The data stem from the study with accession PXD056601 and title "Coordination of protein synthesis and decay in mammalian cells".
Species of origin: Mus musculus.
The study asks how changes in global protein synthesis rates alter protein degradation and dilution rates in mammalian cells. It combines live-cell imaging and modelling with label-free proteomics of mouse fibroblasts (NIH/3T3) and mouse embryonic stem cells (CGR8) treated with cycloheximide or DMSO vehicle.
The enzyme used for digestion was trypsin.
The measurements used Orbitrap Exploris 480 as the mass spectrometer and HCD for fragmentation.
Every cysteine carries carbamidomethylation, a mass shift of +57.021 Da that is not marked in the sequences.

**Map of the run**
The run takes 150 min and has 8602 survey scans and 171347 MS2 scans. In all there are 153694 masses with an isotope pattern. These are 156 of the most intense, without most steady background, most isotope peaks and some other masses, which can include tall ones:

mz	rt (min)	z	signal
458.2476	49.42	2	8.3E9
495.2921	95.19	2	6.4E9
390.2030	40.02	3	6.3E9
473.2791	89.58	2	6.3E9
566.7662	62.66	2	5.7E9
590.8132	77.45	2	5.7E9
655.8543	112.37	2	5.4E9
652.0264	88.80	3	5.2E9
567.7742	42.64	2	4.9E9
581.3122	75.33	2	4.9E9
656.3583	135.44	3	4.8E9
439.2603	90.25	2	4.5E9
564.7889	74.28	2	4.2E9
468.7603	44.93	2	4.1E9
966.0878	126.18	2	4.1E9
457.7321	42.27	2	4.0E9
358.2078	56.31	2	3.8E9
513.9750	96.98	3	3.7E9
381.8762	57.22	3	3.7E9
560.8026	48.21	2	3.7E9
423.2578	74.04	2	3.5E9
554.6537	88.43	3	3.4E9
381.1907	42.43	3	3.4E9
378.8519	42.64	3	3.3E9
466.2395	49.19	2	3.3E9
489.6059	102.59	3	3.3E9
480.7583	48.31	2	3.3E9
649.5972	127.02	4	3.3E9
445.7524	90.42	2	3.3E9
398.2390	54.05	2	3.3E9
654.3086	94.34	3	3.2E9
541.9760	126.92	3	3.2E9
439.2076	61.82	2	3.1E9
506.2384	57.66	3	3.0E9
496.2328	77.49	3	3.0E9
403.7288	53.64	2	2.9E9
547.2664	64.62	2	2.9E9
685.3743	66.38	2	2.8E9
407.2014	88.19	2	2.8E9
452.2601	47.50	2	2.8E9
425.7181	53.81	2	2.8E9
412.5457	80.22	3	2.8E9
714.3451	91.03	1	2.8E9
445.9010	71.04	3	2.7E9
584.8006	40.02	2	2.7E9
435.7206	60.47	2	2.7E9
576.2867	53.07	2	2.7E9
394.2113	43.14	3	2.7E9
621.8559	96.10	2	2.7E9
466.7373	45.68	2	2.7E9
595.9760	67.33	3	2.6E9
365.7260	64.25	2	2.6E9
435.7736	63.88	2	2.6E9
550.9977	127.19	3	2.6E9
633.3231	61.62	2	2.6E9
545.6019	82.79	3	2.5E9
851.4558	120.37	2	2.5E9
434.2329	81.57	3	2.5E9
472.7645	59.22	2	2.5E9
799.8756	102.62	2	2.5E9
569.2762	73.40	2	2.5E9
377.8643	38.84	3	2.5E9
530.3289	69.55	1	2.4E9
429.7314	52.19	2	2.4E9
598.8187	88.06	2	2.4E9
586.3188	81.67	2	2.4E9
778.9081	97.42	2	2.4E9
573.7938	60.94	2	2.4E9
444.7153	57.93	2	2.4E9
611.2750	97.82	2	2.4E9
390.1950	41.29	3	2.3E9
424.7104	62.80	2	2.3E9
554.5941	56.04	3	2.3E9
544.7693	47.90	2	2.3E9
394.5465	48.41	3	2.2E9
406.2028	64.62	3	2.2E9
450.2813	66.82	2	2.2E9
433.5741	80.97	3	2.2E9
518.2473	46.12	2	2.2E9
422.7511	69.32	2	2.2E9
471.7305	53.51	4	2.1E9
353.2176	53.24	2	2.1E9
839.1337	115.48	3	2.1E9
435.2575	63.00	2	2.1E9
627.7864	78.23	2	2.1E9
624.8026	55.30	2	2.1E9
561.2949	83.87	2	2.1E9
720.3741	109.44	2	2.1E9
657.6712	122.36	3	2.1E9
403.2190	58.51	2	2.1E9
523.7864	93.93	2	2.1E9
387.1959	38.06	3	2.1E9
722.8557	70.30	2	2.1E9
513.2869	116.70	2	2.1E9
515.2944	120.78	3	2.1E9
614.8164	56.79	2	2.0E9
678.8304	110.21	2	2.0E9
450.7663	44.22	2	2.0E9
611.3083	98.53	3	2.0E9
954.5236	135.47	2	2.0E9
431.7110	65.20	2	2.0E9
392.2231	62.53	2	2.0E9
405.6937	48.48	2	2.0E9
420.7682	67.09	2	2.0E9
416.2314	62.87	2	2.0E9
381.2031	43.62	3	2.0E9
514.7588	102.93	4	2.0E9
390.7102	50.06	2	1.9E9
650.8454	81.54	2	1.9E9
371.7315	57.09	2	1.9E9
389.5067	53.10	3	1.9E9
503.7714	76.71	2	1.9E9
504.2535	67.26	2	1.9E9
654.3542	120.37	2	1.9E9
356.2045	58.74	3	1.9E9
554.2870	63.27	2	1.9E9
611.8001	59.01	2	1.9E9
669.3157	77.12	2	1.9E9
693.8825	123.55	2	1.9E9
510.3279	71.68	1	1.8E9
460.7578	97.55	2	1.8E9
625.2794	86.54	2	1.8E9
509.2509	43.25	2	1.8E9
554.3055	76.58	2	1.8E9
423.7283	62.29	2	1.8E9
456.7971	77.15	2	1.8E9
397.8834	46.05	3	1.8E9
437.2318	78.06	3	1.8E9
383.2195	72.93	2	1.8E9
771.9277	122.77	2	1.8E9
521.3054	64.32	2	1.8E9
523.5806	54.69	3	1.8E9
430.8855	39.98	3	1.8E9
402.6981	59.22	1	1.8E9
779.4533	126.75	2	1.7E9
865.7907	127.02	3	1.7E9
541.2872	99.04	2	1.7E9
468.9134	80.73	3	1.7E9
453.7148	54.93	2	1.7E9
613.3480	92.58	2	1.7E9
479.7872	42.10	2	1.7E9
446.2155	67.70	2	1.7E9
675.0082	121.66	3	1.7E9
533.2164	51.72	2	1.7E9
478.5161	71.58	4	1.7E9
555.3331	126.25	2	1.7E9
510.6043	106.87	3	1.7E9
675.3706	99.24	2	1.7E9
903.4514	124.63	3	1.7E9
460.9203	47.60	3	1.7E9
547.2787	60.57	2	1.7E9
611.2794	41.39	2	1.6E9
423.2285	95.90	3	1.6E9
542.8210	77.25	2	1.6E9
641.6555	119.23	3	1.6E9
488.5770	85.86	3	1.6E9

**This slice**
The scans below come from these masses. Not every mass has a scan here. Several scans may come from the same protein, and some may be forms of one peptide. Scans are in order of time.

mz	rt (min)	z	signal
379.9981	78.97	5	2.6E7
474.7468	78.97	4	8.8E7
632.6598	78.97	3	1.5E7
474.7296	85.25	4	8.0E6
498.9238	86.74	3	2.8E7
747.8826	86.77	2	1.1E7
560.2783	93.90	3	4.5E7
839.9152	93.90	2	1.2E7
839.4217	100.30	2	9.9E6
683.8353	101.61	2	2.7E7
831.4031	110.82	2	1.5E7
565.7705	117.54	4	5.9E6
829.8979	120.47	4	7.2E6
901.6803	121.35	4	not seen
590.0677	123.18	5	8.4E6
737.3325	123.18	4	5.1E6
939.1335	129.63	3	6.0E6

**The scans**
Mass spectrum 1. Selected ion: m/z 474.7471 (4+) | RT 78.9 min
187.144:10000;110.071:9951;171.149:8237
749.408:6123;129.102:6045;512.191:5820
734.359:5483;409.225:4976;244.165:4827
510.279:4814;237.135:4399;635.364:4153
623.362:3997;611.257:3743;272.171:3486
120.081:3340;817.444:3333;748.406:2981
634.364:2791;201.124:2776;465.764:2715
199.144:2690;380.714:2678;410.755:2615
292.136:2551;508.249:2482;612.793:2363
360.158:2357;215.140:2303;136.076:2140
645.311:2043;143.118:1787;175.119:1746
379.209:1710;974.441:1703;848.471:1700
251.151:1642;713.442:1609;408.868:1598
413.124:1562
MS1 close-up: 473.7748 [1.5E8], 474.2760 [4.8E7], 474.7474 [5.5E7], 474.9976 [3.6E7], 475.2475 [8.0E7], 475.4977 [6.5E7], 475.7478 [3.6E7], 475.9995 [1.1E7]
Fragment assignments: 110.071 (imm. H), 175.119 (y1+), 237.135 (b2+), 272.171 (y2+), 380.714 (y6++), 409.225 (y3+), 413.124 (int HCD), 465.764 (y8++), 510.279 (y4+), 512.191 (b4+), 611.257 (b5+), 623.362 (y5+), 817.444 (y7+)
Top hit: VHCDVQQVLGHLTHPR
Reliability: 99%
From: Tubulin--tyrosine ligase-like protein 12 (Ttll12, Q3UDE2)
Probably co-isolated: DKGIFLHLSNQHEFGR [z=4] - 379.209 (y3+), 508.249 (y4+), 645.311 (y5+), 974.441 (y8+)

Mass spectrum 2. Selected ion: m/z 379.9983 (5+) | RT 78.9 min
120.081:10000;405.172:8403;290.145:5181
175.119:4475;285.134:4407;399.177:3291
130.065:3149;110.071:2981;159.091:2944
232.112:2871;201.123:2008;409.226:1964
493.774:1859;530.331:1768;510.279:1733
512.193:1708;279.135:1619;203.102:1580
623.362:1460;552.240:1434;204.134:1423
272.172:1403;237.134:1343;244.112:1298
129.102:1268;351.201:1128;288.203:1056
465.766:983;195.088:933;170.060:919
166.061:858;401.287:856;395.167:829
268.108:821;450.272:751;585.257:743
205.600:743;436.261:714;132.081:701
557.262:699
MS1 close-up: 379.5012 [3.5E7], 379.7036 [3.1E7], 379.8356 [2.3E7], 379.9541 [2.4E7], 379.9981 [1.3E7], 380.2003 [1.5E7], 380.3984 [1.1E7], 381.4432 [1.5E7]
The same neutral mass as scan 1, in a different charge state and at about the same time. Recurring here: scan 1's b2+, b4+, y1+, y2+, y3+, y4+, y5+ and y8++.
Fragment assignments: 110.071 (imm. H), 175.119 (y1+), 237.134 (b2+), 272.172 (y2+), 409.226 (y3+), 465.766 (y8++), 510.279 (y4+), 512.193 (b4+), 623.362 (y5+)
Top hit: VHCDVQQVLGHLTHPR
Reliability: 99%
From: Tubulin--tyrosine ligase-like protein 12 (Ttll12, Q3UDE2)

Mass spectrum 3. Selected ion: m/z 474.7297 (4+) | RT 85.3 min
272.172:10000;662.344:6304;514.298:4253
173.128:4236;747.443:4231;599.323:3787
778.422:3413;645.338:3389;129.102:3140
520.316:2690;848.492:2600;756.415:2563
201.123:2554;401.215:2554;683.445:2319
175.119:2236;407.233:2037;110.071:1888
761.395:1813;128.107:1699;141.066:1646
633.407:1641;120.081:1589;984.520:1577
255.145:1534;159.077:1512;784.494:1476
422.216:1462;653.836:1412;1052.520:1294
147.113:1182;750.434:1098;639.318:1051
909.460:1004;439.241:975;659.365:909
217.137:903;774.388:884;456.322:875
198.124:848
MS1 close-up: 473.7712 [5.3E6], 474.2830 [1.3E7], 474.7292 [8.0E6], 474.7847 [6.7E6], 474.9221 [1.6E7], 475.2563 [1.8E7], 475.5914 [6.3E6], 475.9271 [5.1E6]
Fragment assignments: 110.071 (imm. H), 159.077 (a2+), 175.119 (y1+), 659.365 (y5+), 756.415 (y6+)
Top hit: GEDNHWICKPWNLAR
Reliability: 60%
From: Tubulin--tyrosine ligase-like protein 12 (Ttll12, Q3UDE2), if the peptide is right

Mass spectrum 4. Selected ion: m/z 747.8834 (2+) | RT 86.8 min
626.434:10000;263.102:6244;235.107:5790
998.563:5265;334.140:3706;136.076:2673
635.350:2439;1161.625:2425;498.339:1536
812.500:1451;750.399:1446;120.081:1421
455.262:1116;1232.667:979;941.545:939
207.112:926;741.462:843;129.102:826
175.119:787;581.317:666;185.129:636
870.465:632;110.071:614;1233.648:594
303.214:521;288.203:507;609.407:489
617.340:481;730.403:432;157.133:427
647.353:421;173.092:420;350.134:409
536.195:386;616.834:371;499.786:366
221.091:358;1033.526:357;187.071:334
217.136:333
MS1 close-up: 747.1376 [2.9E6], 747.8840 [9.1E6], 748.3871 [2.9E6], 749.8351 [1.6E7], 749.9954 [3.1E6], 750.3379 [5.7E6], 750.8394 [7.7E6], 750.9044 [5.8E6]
Fragment assignments: 120.081 (imm. F), 129.102 (y1-H2O+), 136.076 (imm. Y), 187.071 (int GE), 221.091 (int YG), 235.107 (a2+), 263.102 (b2+), 303.214 (y2+), 334.140 (b3+), 350.134 (int YGE), 499.786 (y9++), 581.317 (y10++), 609.407 (y5-NH3+), 616.834 (y11++), 617.340 (y11++ iso1), 626.434 (y5+), 741.462 (y6+), 812.500 (y7+), 941.545 (y8+), 998.563 (y9+), 1161.625 (y10+), 1232.667 (y11+)
Top hit: DFAYGEADPLIRK
Reliability: 99%
From: Tubulin--tyrosine ligase-like protein 12 (Ttll12, Q3UDE2)

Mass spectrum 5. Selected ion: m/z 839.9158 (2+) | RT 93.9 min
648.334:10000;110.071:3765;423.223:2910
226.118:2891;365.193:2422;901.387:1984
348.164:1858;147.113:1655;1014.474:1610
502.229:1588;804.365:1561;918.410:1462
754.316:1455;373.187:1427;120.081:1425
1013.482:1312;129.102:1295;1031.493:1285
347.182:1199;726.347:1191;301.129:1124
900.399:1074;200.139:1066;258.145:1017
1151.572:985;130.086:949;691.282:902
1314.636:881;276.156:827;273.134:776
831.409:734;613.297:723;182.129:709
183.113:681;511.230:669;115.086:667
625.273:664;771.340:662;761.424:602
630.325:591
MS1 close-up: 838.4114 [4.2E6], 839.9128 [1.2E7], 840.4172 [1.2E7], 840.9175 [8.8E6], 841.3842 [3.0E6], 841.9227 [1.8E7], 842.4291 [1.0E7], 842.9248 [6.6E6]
Fragment assignments: 110.071 (imm. H), 120.081 (imm. F), 129.102 (y1-H2O+), 130.086 (y1-NH3+), 147.113 (y1+), 200.139 (a2+), 226.118 (int PQ), 258.145 (y2-H2O+), 273.134 (int HY-CO), 276.156 (y2+), 301.129 (int HY), 347.182 (b3-H2O+), 348.164 (b3-NH3+), 365.193 (b3+), 373.187 (int PQF), 423.223 (y3+), 502.229 (int PQFE), 511.230 (b4-NH3+), 625.273 (b5-NH3+), 630.325 (y5-H2O+), 648.334 (y5+), 726.347 (y11++), 754.316 (b6-NH3+), 761.424 (y6+), 771.340 (b6+), 831.409 (prec-NH3++), 900.399 (b7-H2O+), 901.387 (b7-NH3+), 918.410 (b7+), 1013.482 (b8-H2O+), 1014.474 (b8-NH3+), 1031.493 (b8+), 1151.572 (y9+), 1314.636 (y10+)
Top hit: QVHYNEFIPQFEK
Reliability: 99%
From: Tubulin--tyrosine ligase-like protein 12 (Ttll12, Q3UDE2)

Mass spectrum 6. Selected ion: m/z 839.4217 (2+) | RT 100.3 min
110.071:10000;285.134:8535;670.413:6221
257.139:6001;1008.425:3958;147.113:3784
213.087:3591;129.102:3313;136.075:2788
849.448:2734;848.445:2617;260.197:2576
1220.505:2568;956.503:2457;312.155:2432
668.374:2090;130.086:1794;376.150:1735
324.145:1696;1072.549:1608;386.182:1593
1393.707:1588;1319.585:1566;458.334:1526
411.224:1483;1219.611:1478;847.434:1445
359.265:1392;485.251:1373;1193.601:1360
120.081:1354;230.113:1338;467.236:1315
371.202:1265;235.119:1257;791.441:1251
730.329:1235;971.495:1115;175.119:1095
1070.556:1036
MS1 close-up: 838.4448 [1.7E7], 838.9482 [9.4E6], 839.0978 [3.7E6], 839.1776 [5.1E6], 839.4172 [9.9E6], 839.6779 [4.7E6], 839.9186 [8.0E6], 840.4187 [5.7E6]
Fragment assignments: 110.071 (imm. H), 120.081 (imm. F), 129.102 (y1-H2O+), 130.086 (y1-NH3+), 136.075 (imm. Y), 147.113 (y1+), 213.087 (int DP), 257.139 (a2+), 260.197 (y2+), 285.134 (b2+), 312.155 (int PDV), 359.265 (y3+), 376.150 (int YDP), 386.182 (b3+), 411.224 (int PDVV), 458.334 (y4+), 467.236 (b4-H2O+), 485.251 (b4+), 670.413 (y6+), 730.329 (b6+), 1008.425 (b8+), 1220.505 (b10+), 1319.585 (b11+), 1393.707 (y12+)
Top hit: HFTVMNYDPDVVLK
Reliability: 99%
From: Tubulin--tyrosine ligase-like protein 12 (Ttll12, Q3UDE2)

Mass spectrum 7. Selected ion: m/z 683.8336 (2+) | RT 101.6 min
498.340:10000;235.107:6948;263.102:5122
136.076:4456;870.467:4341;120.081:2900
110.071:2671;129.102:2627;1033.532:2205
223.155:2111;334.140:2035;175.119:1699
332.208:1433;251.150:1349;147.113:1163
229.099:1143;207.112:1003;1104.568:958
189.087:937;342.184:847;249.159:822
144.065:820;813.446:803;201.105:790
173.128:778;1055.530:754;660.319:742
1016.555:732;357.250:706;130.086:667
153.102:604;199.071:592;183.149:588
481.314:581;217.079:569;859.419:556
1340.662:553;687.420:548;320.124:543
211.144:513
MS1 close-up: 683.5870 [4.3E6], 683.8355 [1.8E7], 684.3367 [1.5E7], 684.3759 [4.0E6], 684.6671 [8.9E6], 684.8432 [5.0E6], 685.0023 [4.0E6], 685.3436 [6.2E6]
Against scan 4, this peptide measures about 128.10 Da lighter. Recurring here: scan 4's b2+ and b3+. Shifted by that mass: scan 4's y2+ to 175.119 (y1+ here), y5+ to 498.340 (y4+ here), y8+ to 813.446 (y7+ here), y9+ to 870.467 (y8+ here), y10+ to 1033.532 (y9+ here).
Fragment assignments: 120.081 (imm. F), 136.076 (imm. Y), 175.119 (y1+), 183.149 (int PL-CO), 211.144 (int PL), 235.107 (a2+), 263.102 (b2+), 334.140 (b3+), 481.314 (y4-NH3+), 498.340 (y4+), 813.446 (y7+), 870.467 (y8+), 1033.532 (y9+), 1104.568 (y10+)
Top hit: DFAYGEADPLIR
Reliability: 99%
From: Tubulin--tyrosine ligase-like protein 12 (Ttll12, Q3UDE2)

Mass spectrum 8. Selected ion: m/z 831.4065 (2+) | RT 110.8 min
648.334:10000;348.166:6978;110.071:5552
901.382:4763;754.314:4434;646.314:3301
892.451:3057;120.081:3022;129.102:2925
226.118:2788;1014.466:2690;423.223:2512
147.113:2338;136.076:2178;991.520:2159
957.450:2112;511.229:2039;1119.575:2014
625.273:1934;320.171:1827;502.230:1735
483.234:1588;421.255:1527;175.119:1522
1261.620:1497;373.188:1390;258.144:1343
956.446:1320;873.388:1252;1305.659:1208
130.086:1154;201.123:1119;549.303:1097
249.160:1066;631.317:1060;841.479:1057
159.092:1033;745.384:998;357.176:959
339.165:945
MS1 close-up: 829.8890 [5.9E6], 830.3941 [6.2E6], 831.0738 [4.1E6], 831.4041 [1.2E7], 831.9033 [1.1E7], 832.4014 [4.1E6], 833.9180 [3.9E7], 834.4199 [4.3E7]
Relative to scan 5, this peptide measures about 17.02 Da lighter. The peaks in common include scan 5's y1+, y3+ and y5+. Moved by the same mass: scan 5's b3+ to 348.166, b6+ to 754.314, b7+ to 901.382, b8+ to 1014.466.
Fragment assignments: 110.071 (imm. H), 120.081 (imm. F), 129.102 (y1-H2O+), 130.086 (y1-NH3+), 136.076 (imm. Y), 147.113 (y1+), 226.118 (int PQ), 258.144 (y2-H2O+), 320.171 (a3+), 348.166 (b3+), 373.188 (int PQF), 423.223 (y3+), 483.234 (a4+), 502.230 (int PQFE), 511.229 (b4+), 625.273 (b5+), 648.334 (y5+), 754.314 (b6+), 873.388 (a7+), 901.382 (b7+), 1014.466 (b8+)
Top hit: (pyro)-QVHYNEFIPQFEK
Reliability: 90%
From: Tubulin--tyrosine ligase-like protein 12 (Ttll12, Q3UDE2)

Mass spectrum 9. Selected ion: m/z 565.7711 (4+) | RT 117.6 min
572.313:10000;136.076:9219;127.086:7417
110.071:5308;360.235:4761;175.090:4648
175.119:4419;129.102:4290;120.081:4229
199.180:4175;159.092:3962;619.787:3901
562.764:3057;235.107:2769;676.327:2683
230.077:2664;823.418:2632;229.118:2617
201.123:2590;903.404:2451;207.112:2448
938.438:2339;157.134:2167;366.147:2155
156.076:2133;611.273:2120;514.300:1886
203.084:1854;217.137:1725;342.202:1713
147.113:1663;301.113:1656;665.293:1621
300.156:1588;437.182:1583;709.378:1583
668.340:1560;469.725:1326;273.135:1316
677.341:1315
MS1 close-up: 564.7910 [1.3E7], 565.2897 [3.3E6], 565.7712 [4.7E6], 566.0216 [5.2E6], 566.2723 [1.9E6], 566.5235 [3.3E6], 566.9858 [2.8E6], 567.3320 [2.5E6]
Fragment assignments: 110.071 (imm. H), 136.076 (imm. Y), 159.092 (y4+++), 175.090 (a2+), 175.119 (y1+), 201.123 (int ID-CO), 203.084 (b2+), 207.112 (int YA-CO), 229.118 (int ID), 230.077 (int DN), 235.107 (int YA), 300.156 (int AID), 342.202 (int IDL), 360.235 (y3+), 366.147 (b3+), 437.182 (b4+), 469.725 (y8++), 562.764 (y9++), 572.313 (y5+), 611.273 (y10-NH3++), 619.787 (y10++), 665.293 (b6+), 676.327 (y11++), 709.378 (y6+), 823.418 (y7+), 938.438 (y8+)
Top hit: AMYAIDLMLNWDNHPDGKR
Reliability: 99%
From: Tubulin--tyrosine ligase-like protein 12 (Ttll12, Q3UDE2)

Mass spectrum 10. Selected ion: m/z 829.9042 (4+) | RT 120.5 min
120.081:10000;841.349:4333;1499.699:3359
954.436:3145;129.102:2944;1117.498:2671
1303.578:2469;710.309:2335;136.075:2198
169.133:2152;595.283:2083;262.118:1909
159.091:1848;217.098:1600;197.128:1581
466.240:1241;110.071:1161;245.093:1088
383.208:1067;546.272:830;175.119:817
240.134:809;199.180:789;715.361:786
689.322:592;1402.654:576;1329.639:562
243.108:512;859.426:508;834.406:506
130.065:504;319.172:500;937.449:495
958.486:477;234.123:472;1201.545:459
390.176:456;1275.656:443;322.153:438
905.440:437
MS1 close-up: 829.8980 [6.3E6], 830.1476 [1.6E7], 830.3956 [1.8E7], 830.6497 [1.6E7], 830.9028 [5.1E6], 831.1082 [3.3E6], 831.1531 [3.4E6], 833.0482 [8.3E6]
Fragment assignments: 110.071 (imm. H), 120.081 (imm. F), 136.075 (imm. Y), 159.091 (imm. W), 169.133 (int VP-CO), 175.119 (y1+), 197.128 (int VP), 234.123 (a2+), 243.108 (int NQ), 245.093 (b2-NH3+), 262.118 (b2+), 319.172 (y3+), 383.208 (int PVW), 390.176 (b3+), 466.240 (y4+), 546.272 (int PVWY), 595.283 (y5+), 710.309 (y6+), 841.349 (y7+), 954.436 (y8+), 1117.498 (y9+), 1303.578 (y10+), 1402.654 (y11+), 1499.699 (y12+)
Top hit: FNQTYQLAHGTAEEKVPVWYIMDEFGSR
Reliability: 90%
From: Tubulin--tyrosine ligase-like protein 12 (Ttll12, Q3UDE2)

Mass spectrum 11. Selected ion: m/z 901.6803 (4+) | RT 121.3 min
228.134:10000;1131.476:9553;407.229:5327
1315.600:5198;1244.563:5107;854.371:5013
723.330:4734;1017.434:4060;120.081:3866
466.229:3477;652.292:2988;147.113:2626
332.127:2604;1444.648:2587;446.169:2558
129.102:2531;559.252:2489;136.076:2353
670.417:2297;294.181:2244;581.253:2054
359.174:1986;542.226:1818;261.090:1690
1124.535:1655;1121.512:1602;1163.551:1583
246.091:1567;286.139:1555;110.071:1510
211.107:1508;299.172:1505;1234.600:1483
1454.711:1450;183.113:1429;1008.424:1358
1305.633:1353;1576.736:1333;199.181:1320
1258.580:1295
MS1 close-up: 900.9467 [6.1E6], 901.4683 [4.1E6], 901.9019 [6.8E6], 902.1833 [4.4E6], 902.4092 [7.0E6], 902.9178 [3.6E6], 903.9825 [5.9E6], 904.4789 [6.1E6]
Fragment assignments: 110.071 (imm. H), 120.081 (imm. F), 129.102 (y1-H2O+), 136.076 (imm. Y), 147.113 (y1+), 332.127 (b3-NH3+), 670.417 (y6+), 1163.551 (b10+)
Top hit: FSNRPFALDDLDDYEKHFTVMNYDPDVVLK
Reliability: 60%
From: Tubulin--tyrosine ligase-like protein 12 (Ttll12, Q3UDE2), if the peptide is right
Probably co-isolated: LNMEAINYMAADGDFK [z=2] - 228.134 (b2+), 294.181 (y2+), 359.174 (b3+), 466.229 (y4+), 559.252 (b5+), 581.253 (y5+), 652.292 (y6+), 723.330 (y7+), 854.371 (y8+), 1017.434 (y9+), 1131.476 (y10+), 1244.563 (y11+), 1315.600 (y12+), 1444.648 (y13+)

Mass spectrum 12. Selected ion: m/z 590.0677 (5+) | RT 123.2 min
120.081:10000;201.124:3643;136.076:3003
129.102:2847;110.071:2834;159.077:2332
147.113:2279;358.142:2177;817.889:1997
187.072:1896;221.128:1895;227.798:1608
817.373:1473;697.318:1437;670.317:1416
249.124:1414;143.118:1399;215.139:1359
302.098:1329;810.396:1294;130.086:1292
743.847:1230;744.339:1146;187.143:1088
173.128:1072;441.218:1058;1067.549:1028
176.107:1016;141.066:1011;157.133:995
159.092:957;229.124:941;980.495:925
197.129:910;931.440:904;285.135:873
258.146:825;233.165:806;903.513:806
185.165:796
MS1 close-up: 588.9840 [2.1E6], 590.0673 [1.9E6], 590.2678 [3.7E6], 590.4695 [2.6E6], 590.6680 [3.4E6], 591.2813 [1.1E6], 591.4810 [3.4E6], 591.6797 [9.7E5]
Fragment assignments: 110.071 (imm. H), 120.081 (imm. F), 129.102 (y1-H2O+), 130.086 (y1-NH3+), 136.076 (imm. Y), 147.113 (y1+), 159.077 (int AD-CO), 187.072 (int AD), 221.128 (a2+), 249.124 (b2+), 285.135 (int FH), 302.098 (int DAD), 441.218 (y3+), 670.317 (y10++), 743.847 (y11++), 817.373 (y12++), 931.440 (y14++)
Top hit: FTFTDSEADADIFFHFSHFKDYMK
Reliability: 90%
From: Tubulin--tyrosine ligase-like protein 12 (Ttll12, Q3UDE2)

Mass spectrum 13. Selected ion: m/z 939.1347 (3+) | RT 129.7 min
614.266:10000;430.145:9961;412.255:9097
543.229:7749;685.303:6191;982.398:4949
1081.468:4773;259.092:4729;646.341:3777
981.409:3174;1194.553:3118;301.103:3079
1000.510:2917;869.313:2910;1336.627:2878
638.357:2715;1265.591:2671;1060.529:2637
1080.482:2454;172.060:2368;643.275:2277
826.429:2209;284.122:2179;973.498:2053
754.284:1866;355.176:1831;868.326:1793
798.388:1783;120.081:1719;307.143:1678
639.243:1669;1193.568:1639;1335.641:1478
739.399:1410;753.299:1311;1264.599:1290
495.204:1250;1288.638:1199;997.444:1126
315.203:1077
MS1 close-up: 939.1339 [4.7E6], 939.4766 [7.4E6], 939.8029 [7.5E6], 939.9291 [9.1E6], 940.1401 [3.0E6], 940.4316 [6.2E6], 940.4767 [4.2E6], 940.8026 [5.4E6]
Fragment assignments: 120.081 (imm. F), 284.122 (int PAD), 315.203 (y3+), 355.176 (int PWA), 412.255 (y4+), 638.357 (y6+), 643.275 (int PADMLD), 646.341 (b5+), 739.399 (y7+), 826.429 (y8+), 973.498 (y9+), 1000.510 (b8+), 1060.529 (y10+), 1193.568 (b21-H2O++), 1288.638 (y12+), 1335.641 (y24-NH3++)
Top hit: KCMLLPWAPADMLDLSFSTPEPPAK
Reliability: 90%
From: Tubulin--tyrosine ligase-like protein 12 (Ttll12, Q3UDE2)

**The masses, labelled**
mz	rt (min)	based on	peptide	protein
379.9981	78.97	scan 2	VHCDVQQVLGHLTHPR	Ttll12
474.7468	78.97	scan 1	VHCDVQQVLGHLTHPR	Ttll12
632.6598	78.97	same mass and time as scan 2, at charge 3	VHCDVQQVLGHLTHPR	Ttll12
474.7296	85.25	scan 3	GEDNHWICKPWNLAR (uncertain)	Ttll12, if the peptide is right
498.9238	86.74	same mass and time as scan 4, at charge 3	DFAYGEADPLIRK	Ttll12
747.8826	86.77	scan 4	DFAYGEADPLIRK	Ttll12
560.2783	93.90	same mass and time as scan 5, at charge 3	QVHYNEFIPQFEK	Ttll12
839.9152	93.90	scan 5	QVHYNEFIPQFEK	Ttll12
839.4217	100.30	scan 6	HFTVMNYDPDVVLK	Ttll12
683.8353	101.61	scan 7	DFAYGEADPLIR	Ttll12
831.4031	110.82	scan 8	(pyro)-QVHYNEFIPQFEK	Ttll12
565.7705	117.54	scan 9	AMYAIDLMLNWDNHPDGKR	Ttll12
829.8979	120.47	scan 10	FNQTYQLAHGTAEEKVPVWYIMDEFGSR	Ttll12
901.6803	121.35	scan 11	FSNRPFALDDLDDYEKHFTVMNYDPDVVLK (uncertain)	Ttll12, if the peptide is right
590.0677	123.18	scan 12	FTFTDSEADADIFFHFSHFKDYMK	Ttll12
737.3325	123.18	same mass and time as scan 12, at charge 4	FTFTDSEADADIFFHFSHFKDYMK	Ttll12
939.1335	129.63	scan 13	KCMLLPWAPADMLDLSFSTPEPPAK	Ttll12

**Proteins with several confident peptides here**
- Scans 1, 2, 4, 5, 6, 7, 8, 9, 10, 12 and 13: 9 peptides of Tubulin--tyrosine ligase-like protein 12 (Ttll12, Q3UDE2). These scans cover residues 168-195, 236-272, 302-341, 506-532 and 574-592 of its 639 residues. Scans 3 and 11 may belong here too.